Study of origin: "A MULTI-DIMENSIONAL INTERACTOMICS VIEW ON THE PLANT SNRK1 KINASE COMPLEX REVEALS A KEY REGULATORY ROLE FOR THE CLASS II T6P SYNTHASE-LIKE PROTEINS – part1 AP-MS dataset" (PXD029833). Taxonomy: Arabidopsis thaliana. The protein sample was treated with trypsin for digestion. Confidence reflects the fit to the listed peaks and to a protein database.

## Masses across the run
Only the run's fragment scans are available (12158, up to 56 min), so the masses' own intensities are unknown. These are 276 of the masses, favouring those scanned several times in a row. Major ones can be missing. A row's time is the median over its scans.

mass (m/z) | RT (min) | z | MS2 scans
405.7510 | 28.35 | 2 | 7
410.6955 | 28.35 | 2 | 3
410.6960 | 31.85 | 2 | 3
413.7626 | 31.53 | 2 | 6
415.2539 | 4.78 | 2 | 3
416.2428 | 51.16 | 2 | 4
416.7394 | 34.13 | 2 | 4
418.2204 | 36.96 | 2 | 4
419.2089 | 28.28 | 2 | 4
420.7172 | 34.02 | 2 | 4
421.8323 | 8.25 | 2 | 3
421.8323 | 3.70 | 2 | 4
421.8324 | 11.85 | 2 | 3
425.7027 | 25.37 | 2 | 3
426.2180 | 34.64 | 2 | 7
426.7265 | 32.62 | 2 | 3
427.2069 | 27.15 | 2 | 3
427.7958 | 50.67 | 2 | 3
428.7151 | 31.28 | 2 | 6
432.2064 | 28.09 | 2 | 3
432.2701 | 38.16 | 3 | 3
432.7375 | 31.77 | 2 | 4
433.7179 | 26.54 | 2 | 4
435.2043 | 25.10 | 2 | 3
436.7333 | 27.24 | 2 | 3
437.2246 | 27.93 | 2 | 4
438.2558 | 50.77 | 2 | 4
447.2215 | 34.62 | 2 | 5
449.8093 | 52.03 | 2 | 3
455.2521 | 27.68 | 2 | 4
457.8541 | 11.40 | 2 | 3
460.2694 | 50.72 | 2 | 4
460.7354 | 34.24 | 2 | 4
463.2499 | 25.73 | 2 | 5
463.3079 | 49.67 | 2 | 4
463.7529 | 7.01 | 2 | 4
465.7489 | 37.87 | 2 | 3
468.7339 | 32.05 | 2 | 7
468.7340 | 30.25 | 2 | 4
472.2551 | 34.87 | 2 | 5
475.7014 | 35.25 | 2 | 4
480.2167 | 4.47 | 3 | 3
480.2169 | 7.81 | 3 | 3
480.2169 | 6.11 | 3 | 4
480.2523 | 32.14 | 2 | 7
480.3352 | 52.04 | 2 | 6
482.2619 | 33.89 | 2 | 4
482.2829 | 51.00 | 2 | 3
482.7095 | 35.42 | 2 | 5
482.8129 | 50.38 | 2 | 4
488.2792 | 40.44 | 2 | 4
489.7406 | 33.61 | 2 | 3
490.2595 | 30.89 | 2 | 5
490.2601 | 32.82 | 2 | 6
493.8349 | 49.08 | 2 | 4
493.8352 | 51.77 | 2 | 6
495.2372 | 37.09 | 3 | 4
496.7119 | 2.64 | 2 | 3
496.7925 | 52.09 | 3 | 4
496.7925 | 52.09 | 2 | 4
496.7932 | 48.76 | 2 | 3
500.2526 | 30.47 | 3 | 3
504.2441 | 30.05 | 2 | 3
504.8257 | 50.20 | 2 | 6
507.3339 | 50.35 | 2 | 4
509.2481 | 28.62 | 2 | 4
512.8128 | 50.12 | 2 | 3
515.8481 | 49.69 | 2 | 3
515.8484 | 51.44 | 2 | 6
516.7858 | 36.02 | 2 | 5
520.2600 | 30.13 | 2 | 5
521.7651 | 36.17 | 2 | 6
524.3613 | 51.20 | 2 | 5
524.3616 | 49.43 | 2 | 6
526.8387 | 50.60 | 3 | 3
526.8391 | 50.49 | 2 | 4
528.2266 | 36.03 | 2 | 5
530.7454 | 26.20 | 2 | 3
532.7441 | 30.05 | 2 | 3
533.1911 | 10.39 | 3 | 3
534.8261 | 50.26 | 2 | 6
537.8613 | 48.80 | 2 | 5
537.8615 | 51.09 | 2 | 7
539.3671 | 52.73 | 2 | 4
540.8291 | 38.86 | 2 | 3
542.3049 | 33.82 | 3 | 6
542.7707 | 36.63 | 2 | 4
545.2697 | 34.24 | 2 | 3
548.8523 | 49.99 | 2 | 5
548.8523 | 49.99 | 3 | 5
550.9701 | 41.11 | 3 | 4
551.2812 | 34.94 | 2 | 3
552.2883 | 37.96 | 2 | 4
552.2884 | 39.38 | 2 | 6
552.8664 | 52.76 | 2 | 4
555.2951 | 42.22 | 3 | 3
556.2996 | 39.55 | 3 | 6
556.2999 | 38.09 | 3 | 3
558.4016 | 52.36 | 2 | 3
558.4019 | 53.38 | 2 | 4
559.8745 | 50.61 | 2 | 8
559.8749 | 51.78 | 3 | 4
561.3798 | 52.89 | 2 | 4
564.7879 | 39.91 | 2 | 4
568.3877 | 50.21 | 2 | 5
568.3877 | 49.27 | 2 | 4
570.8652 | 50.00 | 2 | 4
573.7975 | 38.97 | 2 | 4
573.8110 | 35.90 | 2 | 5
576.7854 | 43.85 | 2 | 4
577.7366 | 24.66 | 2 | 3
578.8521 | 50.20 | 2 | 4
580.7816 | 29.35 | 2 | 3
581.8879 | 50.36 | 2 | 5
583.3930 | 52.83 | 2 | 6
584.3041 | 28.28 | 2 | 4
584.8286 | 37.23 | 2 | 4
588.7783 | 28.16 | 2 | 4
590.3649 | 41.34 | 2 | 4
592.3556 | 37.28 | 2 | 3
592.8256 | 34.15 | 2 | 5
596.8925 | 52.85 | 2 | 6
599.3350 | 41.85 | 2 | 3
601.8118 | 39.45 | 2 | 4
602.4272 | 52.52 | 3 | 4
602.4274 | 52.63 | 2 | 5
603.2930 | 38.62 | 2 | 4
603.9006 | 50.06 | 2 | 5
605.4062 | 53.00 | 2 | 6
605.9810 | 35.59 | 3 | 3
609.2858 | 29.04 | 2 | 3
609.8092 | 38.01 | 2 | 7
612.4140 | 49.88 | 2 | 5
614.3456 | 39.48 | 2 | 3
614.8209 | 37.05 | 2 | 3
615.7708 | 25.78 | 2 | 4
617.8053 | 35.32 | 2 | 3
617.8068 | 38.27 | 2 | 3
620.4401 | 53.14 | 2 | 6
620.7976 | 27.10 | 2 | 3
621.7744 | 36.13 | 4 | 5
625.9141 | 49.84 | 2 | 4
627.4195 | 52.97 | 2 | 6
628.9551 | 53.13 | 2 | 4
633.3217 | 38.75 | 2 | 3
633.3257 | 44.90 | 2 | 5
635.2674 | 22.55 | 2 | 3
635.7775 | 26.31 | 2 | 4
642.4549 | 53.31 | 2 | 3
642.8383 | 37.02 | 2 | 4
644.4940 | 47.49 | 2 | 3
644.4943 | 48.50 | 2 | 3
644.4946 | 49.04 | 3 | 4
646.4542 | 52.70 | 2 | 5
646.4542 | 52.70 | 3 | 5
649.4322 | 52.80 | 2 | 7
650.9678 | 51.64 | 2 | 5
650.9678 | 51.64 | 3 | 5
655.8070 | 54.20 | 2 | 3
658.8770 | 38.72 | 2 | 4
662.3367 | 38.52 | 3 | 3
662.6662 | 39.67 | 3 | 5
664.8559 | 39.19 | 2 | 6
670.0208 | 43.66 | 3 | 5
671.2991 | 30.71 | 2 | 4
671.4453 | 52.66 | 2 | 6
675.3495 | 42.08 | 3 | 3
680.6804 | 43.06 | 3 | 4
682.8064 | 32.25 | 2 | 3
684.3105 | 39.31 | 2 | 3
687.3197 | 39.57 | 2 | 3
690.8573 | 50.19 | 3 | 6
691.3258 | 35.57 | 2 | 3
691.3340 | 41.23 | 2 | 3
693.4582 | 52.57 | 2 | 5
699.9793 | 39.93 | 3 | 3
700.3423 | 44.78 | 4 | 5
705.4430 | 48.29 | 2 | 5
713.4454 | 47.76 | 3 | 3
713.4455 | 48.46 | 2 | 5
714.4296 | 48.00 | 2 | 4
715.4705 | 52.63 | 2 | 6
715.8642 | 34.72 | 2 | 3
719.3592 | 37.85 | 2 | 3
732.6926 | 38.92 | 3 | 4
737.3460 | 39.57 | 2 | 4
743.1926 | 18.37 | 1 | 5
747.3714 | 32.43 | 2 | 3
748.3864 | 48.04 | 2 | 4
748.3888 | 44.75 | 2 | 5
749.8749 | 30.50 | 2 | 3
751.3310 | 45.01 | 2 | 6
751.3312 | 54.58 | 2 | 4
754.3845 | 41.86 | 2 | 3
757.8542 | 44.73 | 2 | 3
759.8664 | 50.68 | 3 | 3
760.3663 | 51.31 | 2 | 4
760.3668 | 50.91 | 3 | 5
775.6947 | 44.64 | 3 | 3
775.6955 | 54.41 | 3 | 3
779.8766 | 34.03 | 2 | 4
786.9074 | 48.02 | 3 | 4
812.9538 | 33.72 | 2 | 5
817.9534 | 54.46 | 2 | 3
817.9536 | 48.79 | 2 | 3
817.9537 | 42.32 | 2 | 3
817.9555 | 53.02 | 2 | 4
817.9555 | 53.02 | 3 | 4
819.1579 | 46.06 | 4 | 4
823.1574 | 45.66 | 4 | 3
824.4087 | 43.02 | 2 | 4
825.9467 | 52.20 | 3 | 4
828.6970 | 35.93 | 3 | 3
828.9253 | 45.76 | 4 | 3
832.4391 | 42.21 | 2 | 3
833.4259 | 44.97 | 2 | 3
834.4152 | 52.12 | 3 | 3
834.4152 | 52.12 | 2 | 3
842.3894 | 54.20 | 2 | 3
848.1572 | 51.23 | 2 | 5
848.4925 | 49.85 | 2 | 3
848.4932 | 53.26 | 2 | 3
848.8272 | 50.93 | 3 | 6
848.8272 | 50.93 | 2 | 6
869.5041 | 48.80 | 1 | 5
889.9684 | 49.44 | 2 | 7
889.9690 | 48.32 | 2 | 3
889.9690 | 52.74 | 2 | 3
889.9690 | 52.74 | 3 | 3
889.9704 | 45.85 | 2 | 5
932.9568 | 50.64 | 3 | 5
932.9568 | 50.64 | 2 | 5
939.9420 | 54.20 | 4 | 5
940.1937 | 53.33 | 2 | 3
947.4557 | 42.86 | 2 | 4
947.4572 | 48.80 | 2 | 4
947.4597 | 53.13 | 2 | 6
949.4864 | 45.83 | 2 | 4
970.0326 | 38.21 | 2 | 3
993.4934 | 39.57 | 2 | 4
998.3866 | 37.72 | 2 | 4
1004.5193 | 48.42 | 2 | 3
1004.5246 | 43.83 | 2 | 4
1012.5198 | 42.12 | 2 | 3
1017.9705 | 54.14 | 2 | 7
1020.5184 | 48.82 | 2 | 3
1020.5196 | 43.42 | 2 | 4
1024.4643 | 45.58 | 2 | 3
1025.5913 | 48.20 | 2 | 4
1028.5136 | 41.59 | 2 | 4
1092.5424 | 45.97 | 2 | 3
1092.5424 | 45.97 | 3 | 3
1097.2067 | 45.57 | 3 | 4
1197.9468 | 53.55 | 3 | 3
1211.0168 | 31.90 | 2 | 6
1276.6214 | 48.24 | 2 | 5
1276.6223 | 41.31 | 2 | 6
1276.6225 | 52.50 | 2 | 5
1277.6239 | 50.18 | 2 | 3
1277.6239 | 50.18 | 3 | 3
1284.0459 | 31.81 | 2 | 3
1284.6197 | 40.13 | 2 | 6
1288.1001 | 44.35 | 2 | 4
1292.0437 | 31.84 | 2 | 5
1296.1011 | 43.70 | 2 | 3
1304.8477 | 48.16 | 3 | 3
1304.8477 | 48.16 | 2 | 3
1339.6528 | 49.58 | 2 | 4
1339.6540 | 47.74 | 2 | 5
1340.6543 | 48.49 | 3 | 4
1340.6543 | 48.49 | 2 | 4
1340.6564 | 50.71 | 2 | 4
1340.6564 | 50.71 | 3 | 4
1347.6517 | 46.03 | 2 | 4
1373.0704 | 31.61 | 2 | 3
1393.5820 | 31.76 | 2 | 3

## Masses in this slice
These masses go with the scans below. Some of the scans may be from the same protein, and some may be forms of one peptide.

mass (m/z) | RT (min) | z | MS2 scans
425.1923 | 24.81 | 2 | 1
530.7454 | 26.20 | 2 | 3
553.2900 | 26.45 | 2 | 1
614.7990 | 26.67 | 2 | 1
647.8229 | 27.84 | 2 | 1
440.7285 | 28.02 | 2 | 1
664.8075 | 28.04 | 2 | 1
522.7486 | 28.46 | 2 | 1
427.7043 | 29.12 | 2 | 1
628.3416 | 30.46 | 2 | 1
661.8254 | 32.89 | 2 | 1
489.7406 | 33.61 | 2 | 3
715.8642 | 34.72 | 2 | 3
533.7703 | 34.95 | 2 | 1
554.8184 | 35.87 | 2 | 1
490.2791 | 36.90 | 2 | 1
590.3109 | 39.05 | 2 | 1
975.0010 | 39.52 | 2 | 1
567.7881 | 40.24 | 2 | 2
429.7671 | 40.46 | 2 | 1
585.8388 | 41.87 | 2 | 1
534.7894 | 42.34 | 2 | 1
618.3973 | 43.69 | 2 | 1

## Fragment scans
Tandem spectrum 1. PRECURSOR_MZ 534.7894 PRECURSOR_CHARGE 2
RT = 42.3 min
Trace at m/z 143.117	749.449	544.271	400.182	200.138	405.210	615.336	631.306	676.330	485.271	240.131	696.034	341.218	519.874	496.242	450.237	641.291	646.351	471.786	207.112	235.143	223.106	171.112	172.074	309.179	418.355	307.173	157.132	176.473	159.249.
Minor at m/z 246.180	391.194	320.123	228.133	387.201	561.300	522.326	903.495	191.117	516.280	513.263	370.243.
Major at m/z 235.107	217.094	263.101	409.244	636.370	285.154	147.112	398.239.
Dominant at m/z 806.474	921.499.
Peptide call: FDGLNLYVK
Certainty: 99%
Next best: n/a
From: Polyadenylate-binding protein 4 (PAB4, O22173)
Identified fragments: int. GL-CO at 143.12; y1 at 147.11; int. GL at 171.11; int. LN-CO at 200.14; int. LN at 228.13; a2 at 235.11; y2 at 246.18; b2 at 263.10; int. GLN at 285.15; b3 at 320.12; int. LNL at 341.22; int. NLY at 391.19; int. GLNL at 398.24; int. DGLN at 400.18; y3 at 409.24; y4 at 522.33; y5 at 636.37; y6 at 749.45; y7 at 806.47; y8-H2O at 903.50; y8 at 921.50

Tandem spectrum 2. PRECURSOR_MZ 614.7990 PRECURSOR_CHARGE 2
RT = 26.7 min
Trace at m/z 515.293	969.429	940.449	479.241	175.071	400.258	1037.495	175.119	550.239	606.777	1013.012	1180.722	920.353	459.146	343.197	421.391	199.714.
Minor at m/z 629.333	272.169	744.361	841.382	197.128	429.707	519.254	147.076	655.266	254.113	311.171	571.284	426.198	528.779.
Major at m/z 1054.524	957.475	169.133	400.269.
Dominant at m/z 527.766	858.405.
Peptide call: SSPVNDNDKPR
Certainty: 99%
Next best: n/a
From: Polyribonucleotide nucleotidyltransferase 2, mitochondrial (PNP2, Q9S7G6)
Identified fragments: a2 at 147.08; int. PV-CO at 169.13; b2 at 175.07; y1 at 175.12; int. PV at 197.13; b3-H2O at 254.11; y2 at 272.17; int. PVN at 311.17; y3 at 400.27; int. PVND at 426.20; y7++ at 429.71; int. NDND at 459.15; y8++ at 479.24; y4 at 515.29; y9-NH3++ at 519.25; y9++ at 527.77; y10++ at 571.28; y5 at 629.33; int. PVNDND at 655.27; y6 at 744.36; y7-NH3 at 841.38; y7 at 858.41; y8-NH3 at 940.45; y8 at 957.48; y9-NH3 at 1037.50; y9 at 1054.52

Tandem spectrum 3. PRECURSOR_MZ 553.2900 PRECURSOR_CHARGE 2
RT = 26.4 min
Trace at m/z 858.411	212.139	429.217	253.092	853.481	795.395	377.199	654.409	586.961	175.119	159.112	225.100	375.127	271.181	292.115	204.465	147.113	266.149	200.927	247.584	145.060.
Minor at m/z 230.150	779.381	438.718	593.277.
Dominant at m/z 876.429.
Peptide call: TKPSVSETEK
Certainty: 99%
Next best: n/a
From: Peroxisomal ATPase PEX1 (PEX1, Q9FNP1)
Identified fragments: y1 at 147.11; b2-H2O at 212.14; b2 at 230.15; y3 at 377.20; y8++ at 438.72; y5 at 593.28; y7 at 779.38; y8-H2O at 858.41; y8 at 876.43

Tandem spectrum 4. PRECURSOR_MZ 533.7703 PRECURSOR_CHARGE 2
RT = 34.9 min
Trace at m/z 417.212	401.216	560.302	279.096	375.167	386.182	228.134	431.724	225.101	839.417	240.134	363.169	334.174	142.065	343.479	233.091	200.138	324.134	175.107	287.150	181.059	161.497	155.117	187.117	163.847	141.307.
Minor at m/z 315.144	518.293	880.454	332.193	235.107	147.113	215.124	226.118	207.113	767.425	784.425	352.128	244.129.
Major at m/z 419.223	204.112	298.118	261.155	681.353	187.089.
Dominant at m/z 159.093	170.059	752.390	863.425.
Peptide call: WQAYVSANK
Certainty: 99%
Next best: n/a
From: Probable alpha,alpha-trehalose-phosphate synthase [UDP-forming] 9 (TPS9, Q9LRA7) (or a close relative)
Identified fragments: y1 at 147.11; immonium W at 159.09; int. AY-CO at 207.11; int. AY at 235.11; y2-NH3 at 244.13; y2 at 261.16; a2 at 287.15; b2-NH3 at 298.12; b2 at 315.14; y3 at 332.19; int. AYV at 334.17; b3 at 386.18; y4-H2O at 401.22; y4 at 419.22; y8-H2O++ at 431.72; y5 at 518.29; y6 at 681.35; y7 at 752.39; y8-NH3 at 863.43; y8 at 880.45

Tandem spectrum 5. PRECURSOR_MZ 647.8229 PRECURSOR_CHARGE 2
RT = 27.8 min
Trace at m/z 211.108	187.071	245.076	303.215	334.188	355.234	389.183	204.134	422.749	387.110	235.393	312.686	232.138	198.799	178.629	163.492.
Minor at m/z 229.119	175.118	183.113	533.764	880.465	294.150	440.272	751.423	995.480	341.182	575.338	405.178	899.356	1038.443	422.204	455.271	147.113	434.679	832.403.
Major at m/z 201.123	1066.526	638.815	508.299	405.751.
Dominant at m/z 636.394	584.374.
Peptide call: EVADEDPVHRK
Certainty: 99%
Next best: n/a
From: UBP1-associated protein 2A (UBA2A, Q9LES2)
Identified fragments: y1 at 147.11; int. AD at 187.07; a2 at 201.12; b2-H2O at 211.11; b2 at 229.12; int. DE at 245.08; y2 at 303.22; int. PVH at 334.19; y3 at 440.27; y9++ at 533.76; y5 at 636.39; parent-H2O++ at 638.82; y6 at 751.42; y7 at 880.47; y8 at 995.48; y9 at 1066.53

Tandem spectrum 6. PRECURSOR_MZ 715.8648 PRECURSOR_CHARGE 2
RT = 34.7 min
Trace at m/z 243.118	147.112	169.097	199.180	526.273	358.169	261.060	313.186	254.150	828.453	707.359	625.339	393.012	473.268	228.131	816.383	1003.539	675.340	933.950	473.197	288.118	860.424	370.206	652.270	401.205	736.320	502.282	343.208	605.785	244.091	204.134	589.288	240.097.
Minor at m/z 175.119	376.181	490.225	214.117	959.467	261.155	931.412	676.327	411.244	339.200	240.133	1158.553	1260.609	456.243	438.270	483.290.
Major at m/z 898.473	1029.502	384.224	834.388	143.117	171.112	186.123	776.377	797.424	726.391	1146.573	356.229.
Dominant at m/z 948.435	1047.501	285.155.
Peptide call: IGTEMTATVDHVR isolated at M+1
Certainty: 90%
Next best: n/a
From: Polyribonucleotide nucleotidyltransferase 2, mitochondrial (PNP2, Q9S7G6)
Identified fragments: a2 at 143.12; b2 at 171.11; y1 at 175.12; b3-H2O at 254.15; int. GTE at 288.12; b4 at 401.21; y3 at 411.24; y4 at 526.27; y5 at 625.34; y6 at 726.39; y7 at 797.42; y8 at 898.47; y9 at 1029.50; y10 at 1158.55

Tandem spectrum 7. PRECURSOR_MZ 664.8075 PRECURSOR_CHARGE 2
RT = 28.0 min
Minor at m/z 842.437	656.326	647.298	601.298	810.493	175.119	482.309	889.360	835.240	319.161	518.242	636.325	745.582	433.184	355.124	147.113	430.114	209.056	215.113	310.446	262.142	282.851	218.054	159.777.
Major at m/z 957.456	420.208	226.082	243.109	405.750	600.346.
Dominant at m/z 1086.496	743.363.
Peptide call: NQEDVSHVTGDK
Certainty: 99%
Next best: n/a
From: Peter Pan-like protein (PPAN, Q9ASU7)
Identified fragments: y1 at 147.11; a2 at 215.11; b2-NH3 at 226.08; b2 at 243.11; y2 at 262.14; y3 at 319.16; b3-NH3 at 355.12; y4 at 420.21; y6 at 656.33; y7 at 743.36; y8 at 842.44; y9 at 957.46; y10 at 1086.50

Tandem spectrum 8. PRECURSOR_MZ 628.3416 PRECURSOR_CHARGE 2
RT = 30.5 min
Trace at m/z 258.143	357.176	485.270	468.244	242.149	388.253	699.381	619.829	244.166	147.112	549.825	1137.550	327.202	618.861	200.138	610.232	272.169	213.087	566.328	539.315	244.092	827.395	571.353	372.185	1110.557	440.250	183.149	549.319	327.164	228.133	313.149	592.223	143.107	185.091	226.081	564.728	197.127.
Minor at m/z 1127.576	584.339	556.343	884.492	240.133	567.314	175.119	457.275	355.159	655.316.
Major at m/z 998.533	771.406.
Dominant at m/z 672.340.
Peptide call: KENLVPNTQGR
Certainty: 99%
Next best: n/a
From: GBF-interacting protein 1 (GIP1, Q8VZS6)
Identified fragments: y1 at 175.12; int. VP at 197.13; int. NL-CO at 200.14; int. EN-H2O at 226.08; int. NL at 228.13; b2-H2O at 240.13; int. EN at 244.09; b2 at 258.14; int. PNT at 313.15; int. NLV at 327.20; b3-NH3 at 355.16; int. ENL at 357.18; b3 at 372.19; a4 at 457.28; b4-NH3 at 468.24; b4 at 485.27; a5 at 556.34; b5-H2O at 566.33; b5-NH3 at 567.31; b5 at 584.34; parent-NH3++ at 619.83; y6-NH3 at 655.32; y6 at 672.34; y7 at 771.41; y8 at 884.49; y9 at 998.53; y10-NH3 at 1110.56; y10 at 1127.58

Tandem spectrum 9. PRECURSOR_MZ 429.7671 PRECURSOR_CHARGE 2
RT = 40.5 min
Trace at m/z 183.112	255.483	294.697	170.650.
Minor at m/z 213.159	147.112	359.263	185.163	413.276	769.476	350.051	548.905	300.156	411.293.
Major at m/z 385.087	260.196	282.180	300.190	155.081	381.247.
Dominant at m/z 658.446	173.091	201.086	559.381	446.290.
Peptide call: AEVLSVLK
Certainty: 99%
Next best: n/a
From: Probable alpha,alpha-trehalose-phosphate synthase [UDP-forming] 9 (TPS9, Q9LRA7)
Identified fragments: y1 at 147.11; a2 at 173.09; int. VL-CO at 185.16; b2 at 201.09; int. VL at 213.16; y2 at 260.20; int. VLS-H2O at 282.18; b3 at 300.16; int. VLS at 300.19; y3 at 359.26; int. LSVL at 413.28; y4 at 446.29; y5 at 559.38; y6 at 658.45; y7-H2O at 769.48

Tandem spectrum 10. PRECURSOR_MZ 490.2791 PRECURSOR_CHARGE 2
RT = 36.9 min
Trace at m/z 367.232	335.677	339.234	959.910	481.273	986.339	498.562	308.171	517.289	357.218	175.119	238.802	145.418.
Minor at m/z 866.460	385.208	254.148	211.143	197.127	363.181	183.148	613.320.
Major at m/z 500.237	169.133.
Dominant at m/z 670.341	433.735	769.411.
Peptide call: LPVGIHMGR
Certainty: 99%
Next best: n/a
From: Probable alpha,alpha-trehalose-phosphate synthase [UDP-forming] 9 (TPS9, Q9LRA7)
Identified fragments: int. PV-CO at 169.13; y1 at 175.12; a2 at 183.15; int. PV at 197.13; b2 at 211.14; int. PVG at 254.15; int. GIH at 308.17; y6++ at 335.68; a4 at 339.23; y3 at 363.18; b4 at 367.23; y7++ at 385.21; y8++ at 433.74; parent-H2O++ at 481.27; y4 at 500.24; y5 at 613.32; y6 at 670.34; y7 at 769.41; y8 at 866.46

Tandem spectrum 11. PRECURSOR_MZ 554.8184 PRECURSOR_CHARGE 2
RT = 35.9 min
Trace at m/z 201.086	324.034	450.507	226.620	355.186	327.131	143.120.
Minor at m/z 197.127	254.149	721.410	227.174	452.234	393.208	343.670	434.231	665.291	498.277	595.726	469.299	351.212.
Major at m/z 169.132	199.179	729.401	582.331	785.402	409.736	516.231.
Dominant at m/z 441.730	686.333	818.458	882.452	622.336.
Peptide call: ILPVGIHM[Oxidation]GR
Certainty: 99%
Next best: n/a
From: Probable alpha,alpha-trehalose-phosphate synthase [UDP-forming] 9 (TPS9, Q9LRA7)
Identified fragments: int. PV-CO at 169.13; int. PV at 197.13; a2 at 199.18; b2 at 227.17; int. PVG at 254.15; y6++ at 343.67; y7++ at 393.21; y8++ at 441.73; y4-CH4SO at 452.23; y9++ at 498.28; y4 at 516.23; y6-CH4SO at 622.34; y6 at 686.33; y7-CH4SO at 721.41; y7 at 785.40; y8-CH4SO at 818.46; y8 at 882.45

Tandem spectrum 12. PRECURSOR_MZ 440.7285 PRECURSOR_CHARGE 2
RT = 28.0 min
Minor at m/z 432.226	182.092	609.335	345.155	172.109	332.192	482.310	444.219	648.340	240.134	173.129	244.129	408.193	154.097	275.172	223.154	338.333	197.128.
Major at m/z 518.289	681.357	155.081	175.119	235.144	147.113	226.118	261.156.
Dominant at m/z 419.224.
Relative to scan 4, this peptide measures about 186.08 Da lighter. Shared peaks include scan 4's y1, y2, y3, y4, y5 and y6.
Peptide call: QAYVSANK
Certainty: 99%
Next best: n/a
From: Probable alpha,alpha-trehalose-phosphate synthase [UDP-forming] 9 (TPS9, Q9LRA7) (or a close relative)
Identified fragments: y1 at 147.11; a2 at 172.11; b2-H2O at 182.09; y2-NH3 at 244.13; y2 at 261.16; y3 at 332.19; b3-H2O at 345.16; y4 at 419.22; b4-H2O at 444.22; y5 at 518.29; y6 at 681.36

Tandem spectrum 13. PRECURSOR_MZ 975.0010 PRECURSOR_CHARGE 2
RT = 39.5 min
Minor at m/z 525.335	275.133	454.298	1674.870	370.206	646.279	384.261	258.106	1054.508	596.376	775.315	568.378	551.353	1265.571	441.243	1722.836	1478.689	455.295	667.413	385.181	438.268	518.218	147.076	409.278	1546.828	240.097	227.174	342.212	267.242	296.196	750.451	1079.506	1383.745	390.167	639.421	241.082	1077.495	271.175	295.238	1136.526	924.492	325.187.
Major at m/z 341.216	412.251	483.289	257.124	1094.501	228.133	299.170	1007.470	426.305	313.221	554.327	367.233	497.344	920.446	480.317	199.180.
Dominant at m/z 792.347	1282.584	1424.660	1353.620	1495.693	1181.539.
Peptide call: LLGGLAAATSSSKPEYQQQ
Certainty: 99%
Next best: n/a
From: Probable alpha,alpha-trehalose-phosphate synthase [UDP-forming] 9 (TPS9, Q9LRA7)
Identified fragments: y1 at 147.08; a2 at 199.18; b2 at 227.17; int. LGG at 228.13; y2-H2O at 257.12; y2-NH3 at 258.11; y2 at 275.13; int. GGLA at 299.17; a4 at 313.22; b4 at 341.22; y3-H2O at 385.18; int. PEY at 390.17; a5 at 426.31; b5 at 454.30; a6 at 497.34; int. PEYQ at 518.22; b6 at 525.34; a7 at 568.38; b7 at 596.38; int. PEYQQ at 646.28; b8 at 667.41; b9-H2O at 750.45; y6-NH3 at 775.32; y6 at 792.35; y7 at 920.45; y8 at 1007.47; y9-NH3 at 1077.50; y9 at 1094.50; y10 at 1181.54; y11-NH3 at 1265.57; y11 at 1282.58; y12 at 1353.62; b15 at 1383.75; y13 at 1424.66; y14-NH3 at 1478.69; y14 at 1495.69; b16 at 1546.83; b17 at 1674.87; y17 at 1722.84

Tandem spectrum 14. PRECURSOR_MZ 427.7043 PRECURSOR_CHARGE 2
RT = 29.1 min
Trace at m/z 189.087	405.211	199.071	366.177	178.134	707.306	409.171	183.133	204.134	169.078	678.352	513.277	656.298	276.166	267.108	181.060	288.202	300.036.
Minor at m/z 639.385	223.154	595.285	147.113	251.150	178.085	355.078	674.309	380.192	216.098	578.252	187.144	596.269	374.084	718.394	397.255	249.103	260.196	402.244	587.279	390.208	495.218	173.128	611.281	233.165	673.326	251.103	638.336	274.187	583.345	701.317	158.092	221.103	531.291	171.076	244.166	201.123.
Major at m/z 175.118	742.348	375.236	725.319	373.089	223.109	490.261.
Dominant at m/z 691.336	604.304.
Peptide call: YSNDSLR
Certainty: 99%
Next best: n/a
From: Polyribonucleotide nucleotidyltransferase 2, mitochondrial (PNP2, Q9S7G6)
Identified fragments: y1-NH3 at 158.09; int. SL-CO at 173.13; y1 at 175.12; int. SL at 201.12; a2 at 223.11; b2 at 251.10; y2 at 288.20; y3 at 375.24; y4 at 490.26; y5-NH3 at 587.28; y5 at 604.30; y6-H2O at 673.33; y6-NH3 at 674.31; y6 at 691.34

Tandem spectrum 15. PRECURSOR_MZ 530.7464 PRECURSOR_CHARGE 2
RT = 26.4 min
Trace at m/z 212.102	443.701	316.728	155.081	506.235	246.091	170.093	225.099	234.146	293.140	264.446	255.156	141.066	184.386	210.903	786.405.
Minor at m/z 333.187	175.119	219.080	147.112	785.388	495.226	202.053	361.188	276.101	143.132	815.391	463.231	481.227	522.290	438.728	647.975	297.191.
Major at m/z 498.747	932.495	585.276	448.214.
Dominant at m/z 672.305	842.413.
Peptide call: AM[Oxidation]GISHDSAR
Certainty: 99%
Next best: n/a
From: Probable alpha,alpha-trehalose-phosphate synthase [UDP-forming] 9 (TPS9, Q9LRA7)
Identified fragments: b2-CH4SO at 155.08; y1 at 175.12; b3-CH4SO at 212.10; b2 at 219.08; int. SH at 225.10; b3 at 276.10; y5++ at 293.14; y3 at 333.19; y4 at 448.21; y9-CH4SO++ at 463.23; y9++ at 495.23; parent-CH4SO++ at 498.75; y5 at 585.28; y6 at 672.31; y7 at 785.39; y8 at 842.41

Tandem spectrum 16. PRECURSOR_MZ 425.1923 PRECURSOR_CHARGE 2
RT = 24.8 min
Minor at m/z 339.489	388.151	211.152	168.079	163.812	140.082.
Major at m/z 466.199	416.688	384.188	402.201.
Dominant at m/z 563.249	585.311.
Peptide call: QGTPGM[Oxidation]DK
Certainty: 90%
Next best: n/a
From: Probable alpha,alpha-trehalose-phosphate synthase [UDP-forming] 9 (TPS9, Q9LRA7)
Identified fragments: b2-H2O at 168.08; b4 at 384.19; y4-CH4SO at 402.20; y4 at 466.20; y5 at 563.25

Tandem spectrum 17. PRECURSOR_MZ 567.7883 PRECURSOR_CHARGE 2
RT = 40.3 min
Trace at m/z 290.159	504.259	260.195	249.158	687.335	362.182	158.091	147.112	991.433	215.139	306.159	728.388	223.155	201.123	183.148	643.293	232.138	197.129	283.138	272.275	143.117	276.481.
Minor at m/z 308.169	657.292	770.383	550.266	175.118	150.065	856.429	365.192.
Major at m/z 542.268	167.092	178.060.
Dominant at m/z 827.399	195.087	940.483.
Peptide call: GHIGLDYFGR
Certainty: 99%
Next best: n/a
From: Probable alpha,alpha-trehalose-phosphate synthase [UDP-forming] 9 (TPS9, Q9LRA7) (or a close relative)
Identified fragments: y1-NH3 at 158.09; a2 at 167.09; y1 at 175.12; b2 at 195.09; y2 at 232.14; b3-H2O at 290.16; b3 at 308.17; y3-NH3 at 362.18; b4 at 365.19; y4 at 542.27; y5 at 657.29; y6 at 770.38; y7 at 827.40; y8 at 940.48

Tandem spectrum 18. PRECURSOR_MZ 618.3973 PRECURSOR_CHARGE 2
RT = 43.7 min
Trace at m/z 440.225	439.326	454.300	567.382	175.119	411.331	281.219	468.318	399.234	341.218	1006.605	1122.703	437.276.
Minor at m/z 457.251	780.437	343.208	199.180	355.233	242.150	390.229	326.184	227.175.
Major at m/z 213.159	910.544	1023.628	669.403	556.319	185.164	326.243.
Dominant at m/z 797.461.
Peptide call: IVLIQIVNPAR
Certainty: 50%
Next best: LVLIQIVNPAR, 50%
From: Probable alpha,alpha-trehalose-phosphate synthase [UDP-forming] 9 (TPS9, Q9LRA7) (or a close relative)
Identified fragments (top candidate): y1 at 175.12; a2 at 185.16; int. LI-CO at 199.18; b2 at 213.16; int. LI at 227.18; int. IQ at 242.15; y3-NH3 at 326.18; b3 at 326.24; int. QIV at 341.22; y3 at 343.21; int. LIQ at 355.23; y7++ at 399.23; a4 at 411.33; b4 at 439.33; y4-NH3 at 440.23; int. VLIQ at 454.30; y4 at 457.25; int. LIQI at 468.32; y5 at 556.32; b5 at 567.38; y6 at 669.40; y7-NH3 at 780.44; y7 at 797.46; y8 at 910.54; y9-NH3 at 1006.61; y9 at 1023.63; y10 at 1122.70

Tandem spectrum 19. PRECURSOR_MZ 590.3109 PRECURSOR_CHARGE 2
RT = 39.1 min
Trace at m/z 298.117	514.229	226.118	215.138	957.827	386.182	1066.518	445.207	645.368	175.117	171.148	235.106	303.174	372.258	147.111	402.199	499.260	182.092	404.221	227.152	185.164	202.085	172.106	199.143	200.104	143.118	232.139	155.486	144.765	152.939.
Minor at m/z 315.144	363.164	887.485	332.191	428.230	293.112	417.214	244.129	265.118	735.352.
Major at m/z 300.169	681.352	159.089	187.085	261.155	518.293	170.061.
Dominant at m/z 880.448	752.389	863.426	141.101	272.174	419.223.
Against scan 4, this peptide measures about 113.08 Da heavier. The peaks in common include that scan's y1, y2, y3, y4, y5, y6, y7 and y8. Moved by the same mass: scan 4's b2 to 428.23 (b3 here), b3 to 499.26 (b4 here).
Peptide call: LWQAYVSANK
Certainty: 99%
Next best: n/a
From: Probable alpha,alpha-trehalose-phosphate synthase [UDP-forming] 9 (TPS9, Q9LRA7) (or a close relative)
Identified fragments: y1 at 147.11; immonium W at 159.09; int. QA-CO at 172.11; int. QA at 200.10; int. AY at 235.11; y2-NH3 at 244.13; y2 at 261.16; a2 at 272.17; b2 at 300.17; int. WQ at 315.14; y3 at 332.19; int. QAY at 363.16; int. WQA at 386.18; y4-NH3 at 402.20; y4 at 419.22; b3 at 428.23; b4 at 499.26; y5 at 518.29; y6 at 681.35; y7 at 752.39; y8-NH3 at 863.43; y8 at 880.45; y9 at 1066.52

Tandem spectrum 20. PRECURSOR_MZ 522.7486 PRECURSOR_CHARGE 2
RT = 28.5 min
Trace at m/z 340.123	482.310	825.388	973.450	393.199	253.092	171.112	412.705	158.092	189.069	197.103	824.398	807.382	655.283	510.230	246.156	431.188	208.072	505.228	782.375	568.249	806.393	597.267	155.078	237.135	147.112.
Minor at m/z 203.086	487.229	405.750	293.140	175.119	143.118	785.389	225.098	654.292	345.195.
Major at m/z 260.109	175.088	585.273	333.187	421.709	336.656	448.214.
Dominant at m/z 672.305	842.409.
Relative to scan 15, the neutral mass is about 16.00 Da lighter. The peaks in common include scan 15's y1, y3, y4, y5, y5++, y6, y7 and y8. Moved by the same mass, divided by the ion's charge: scan 15's b2 to 203.09, b3 to 260.11, y9++ to 487.23.
Peptide call: AMGISHDSAR
Certainty: 99%
Next best: n/a
From: Probable alpha,alpha-trehalose-phosphate synthase [UDP-forming] 9 (TPS9, Q9LRA7)
Identified fragments: int. GI-CO at 143.12; y1-NH3 at 158.09; int. GI at 171.11; a2 at 175.09; y1 at 175.12; int. MG at 189.07; int. SH-CO at 197.10; b2 at 203.09; int. SH at 225.10; y2 at 246.16; int. HD at 253.09; b3 at 260.11; y5++ at 293.14; y3 at 333.19; y6++ at 336.66; int. SHD at 340.12; y7++ at 393.20; y8-H2O++ at 412.71; y8++ at 421.71; y4-NH3 at 431.19; y4 at 448.21; y9++ at 487.23; y5-NH3 at 568.25; y5 at 585.27; y6-H2O at 654.29; y6-NH3 at 655.28; y6 at 672.31; y7 at 785.39; y8-H2O at 824.40; y8-NH3 at 825.39; y8 at 842.41; y9 at 973.45

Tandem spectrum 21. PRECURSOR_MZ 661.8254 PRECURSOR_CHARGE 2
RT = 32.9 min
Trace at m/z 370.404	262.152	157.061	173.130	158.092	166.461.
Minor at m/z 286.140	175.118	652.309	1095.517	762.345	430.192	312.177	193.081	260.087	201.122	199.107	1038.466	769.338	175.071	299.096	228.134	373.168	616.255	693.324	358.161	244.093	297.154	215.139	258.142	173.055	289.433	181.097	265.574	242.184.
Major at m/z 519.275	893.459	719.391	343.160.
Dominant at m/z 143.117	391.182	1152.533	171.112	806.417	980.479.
Peptide call: GLGDSSSSLKPTSS
Certainty: 99%
Next best: n/a
From: alpha,alpha-trehalose-phosphate synthase (UDP-forming) (AN1_LOCUS6063, A0A654EMT0)
Identified fragments: a2 at 143.12; b2 at 171.11; int. GD at 173.06; int. SL-CO at 173.13; y2-H2O at 175.07; int. PT-H2O at 181.10; y2 at 193.08; int. PT at 199.11; int. SL at 201.12; b3 at 228.13; int. LK at 242.18; int. GDS at 260.09; int. LGD at 286.14; b4 at 343.16; y4-H2O at 373.17; y4 at 391.18; b5 at 430.19; y5 at 519.28; y7 at 719.39; y8 at 806.42; y9 at 893.46; y10 at 980.48; y11 at 1095.52; y12 at 1152.53

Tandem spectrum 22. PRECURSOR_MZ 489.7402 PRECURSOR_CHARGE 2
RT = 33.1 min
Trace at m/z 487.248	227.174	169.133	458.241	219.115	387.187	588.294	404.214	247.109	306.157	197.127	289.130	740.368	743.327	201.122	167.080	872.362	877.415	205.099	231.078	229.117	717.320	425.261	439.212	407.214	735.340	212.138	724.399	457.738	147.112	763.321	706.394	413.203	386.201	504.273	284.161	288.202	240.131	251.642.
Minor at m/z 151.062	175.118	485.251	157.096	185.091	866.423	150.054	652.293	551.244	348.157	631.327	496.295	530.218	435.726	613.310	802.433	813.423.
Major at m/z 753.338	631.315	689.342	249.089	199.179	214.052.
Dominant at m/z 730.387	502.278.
Peptide call: TM[Oxidation]VEPVMR
Certainty: 99%
Next best: n/a
From: Probable alpha,alpha-trehalose-phosphate synthase [UDP-forming] 9 (TPS9, Q9LRA7)
Identified fragments: int. PV-CO at 169.13; y1 at 175.12; b2-CH4SO at 185.09; int. PV at 197.13; int. VE-CO at 201.12; int. M[Oxidation]V-CO at 219.12; int. VE at 229.12; b2-H2O at 231.08; int. M[Oxidation]V at 247.11; b2 at 249.09; y4++ at 251.64; b3-CH4SO at 284.16; y2-NH3 at 289.13; y2 at 306.16; b3 at 348.16; y7-CH4SO++ at 407.21; b4-CH4SO at 413.20; y7++ at 439.21; parent-CH4SO++ at 457.74; y4-NH3 at 485.25; y4 at 502.28; y5-H2O at 613.31; y5 at 631.32; y6 at 730.39; y7-CH4SO at 813.42; y7 at 877.42
Further peaks fit a co-eluting peptide: LLTTM[Oxidation]QEK/2 at m/z 490.26, with y1 at 147.11; b2 at 227.17; y3 at 404.21; y4 at 551.24; y5 at 652.29; y6 at 753.34; y7 at 866.42

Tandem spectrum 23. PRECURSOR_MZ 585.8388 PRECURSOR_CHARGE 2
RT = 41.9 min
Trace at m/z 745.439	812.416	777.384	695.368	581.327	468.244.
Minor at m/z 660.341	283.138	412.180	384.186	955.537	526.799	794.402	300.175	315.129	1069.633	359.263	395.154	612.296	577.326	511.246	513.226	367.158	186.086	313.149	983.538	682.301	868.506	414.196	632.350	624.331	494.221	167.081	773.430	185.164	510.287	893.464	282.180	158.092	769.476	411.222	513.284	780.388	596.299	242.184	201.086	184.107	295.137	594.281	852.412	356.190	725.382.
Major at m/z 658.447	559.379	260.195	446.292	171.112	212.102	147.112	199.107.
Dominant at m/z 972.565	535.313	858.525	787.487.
Compared with scan 9, the neutral mass is about 312.14 Da heavier. The peaks in common include scan 9's y1, y2, y3, y4, y5 and y6. Shifted by that mass: that scan's b2 to 513.23 (b5 here), b3 to 612.30 (b6 here).
Peptide call: TPNAEVLSVLK
Certainty: 99%
Next best: n/a
From: Probable alpha,alpha-trehalose-phosphate synthase [UDP-forming] 9 (TPS9, Q9LRA7)
Identified fragments: y1 at 147.11; int. NA-CO at 158.09; a2 at 171.11; int. PN-CO at 184.11; int. NA at 186.09; b2 at 199.11; int. AE at 201.09; int. PN at 212.10; y2-H2O at 242.18; y2 at 260.20; int. PNA at 283.14; b3-H2O at 295.14; b3 at 313.15; int. NAE at 315.13; a4 at 356.19; y3 at 359.26; b4-NH3 at 367.16; b4 at 384.19; int. PNAE at 412.18; int. NAEV at 414.20; y4 at 446.29; int. PNAEV at 511.25; b5 at 513.23; y10-NH3++ at 526.80; y10++ at 535.31; y5 at 559.38; parent-NH3++ at 577.33; b6-H2O at 594.28; b6 at 612.30; int. PNAEVL at 624.33; y6 at 658.45; b7 at 725.38; y7-H2O at 769.48; y7 at 787.49; b8-H2O at 794.40; b8 at 812.42; y8 at 858.53; b9-H2O at 893.46; y9-NH3 at 955.54; y9 at 972.57

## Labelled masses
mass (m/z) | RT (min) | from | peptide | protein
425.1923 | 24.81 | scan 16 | QGTPGM[Oxidation]DK | TPS9
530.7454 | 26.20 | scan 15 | AM[Oxidation]GISHDSAR | TPS9
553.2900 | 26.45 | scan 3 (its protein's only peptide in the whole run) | TKPSVSETEK | PEX1 (rests on one peptide)
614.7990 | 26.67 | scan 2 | SSPVNDNDKPR | PNP2
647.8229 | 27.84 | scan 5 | EVADEDPVHRK | UBA2A
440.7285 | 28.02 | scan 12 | QAYVSANK | TPS9 (or a close relative)
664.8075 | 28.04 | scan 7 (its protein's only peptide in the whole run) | NQEDVSHVTGDK | PPAN (rests on one peptide)
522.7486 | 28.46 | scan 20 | AMGISHDSAR | TPS9
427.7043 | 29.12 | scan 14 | YSNDSLR | PNP2
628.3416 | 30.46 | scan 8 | KENLVPNTQGR | GIP1
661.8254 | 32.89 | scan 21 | GLGDSSSSLKPTSS | alpha,alpha-trehalose-phosphate synthase (UDP-forming) (A0A654EMT0)
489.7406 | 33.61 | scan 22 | TM[Oxidation]VEPVMR | TPS9
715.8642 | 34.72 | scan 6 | IGTEMTATVDHVR isolated at M+1 | PNP2
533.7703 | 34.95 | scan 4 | WQAYVSANK | TPS9 (or a close relative)
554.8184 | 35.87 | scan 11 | ILPVGIHM[Oxidation]GR | TPS9
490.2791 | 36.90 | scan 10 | LPVGIHMGR | TPS9
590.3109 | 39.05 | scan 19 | LWQAYVSANK | TPS9 (or a close relative)
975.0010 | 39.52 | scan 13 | LLGGLAAATSSSKPEYQQQ | TPS9
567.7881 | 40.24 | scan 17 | GHIGLDYFGR | TPS9 (or a close relative)
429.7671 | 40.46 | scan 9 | AEVLSVLK | TPS9
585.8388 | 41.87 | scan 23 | TPNAEVLSVLK | TPS9
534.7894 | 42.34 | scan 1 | FDGLNLYVK | PAB4
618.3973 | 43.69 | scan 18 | IVLIQIVNPAR (I or L uncertain) | TPS9 (or a close relative)

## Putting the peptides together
- Scans 2, 6 and 14: 3 peptides of Polyribonucleotide nucleotidyltransferase 2, mitochondrial (PNP2, Q9S7G6). These scans cover residues 616-622, 817-827 and 924-936 of its 991 residues.
- Scans 4, 9, 10, 11, 12, 13, 15, 16, 17, 18, 19, 20, 22 and 23: 13 peptides of Probable alpha,alpha-trehalose-phosphate synthase [UDP-forming] 9 (TPS9, Q9LRA7). These scans cover residues 176-185, 286-295, 301-310, 370-380, 455-472, 611-621, 683-690 and 835-853 of its 867 residues. 5 of the peptides could also come from a close relative.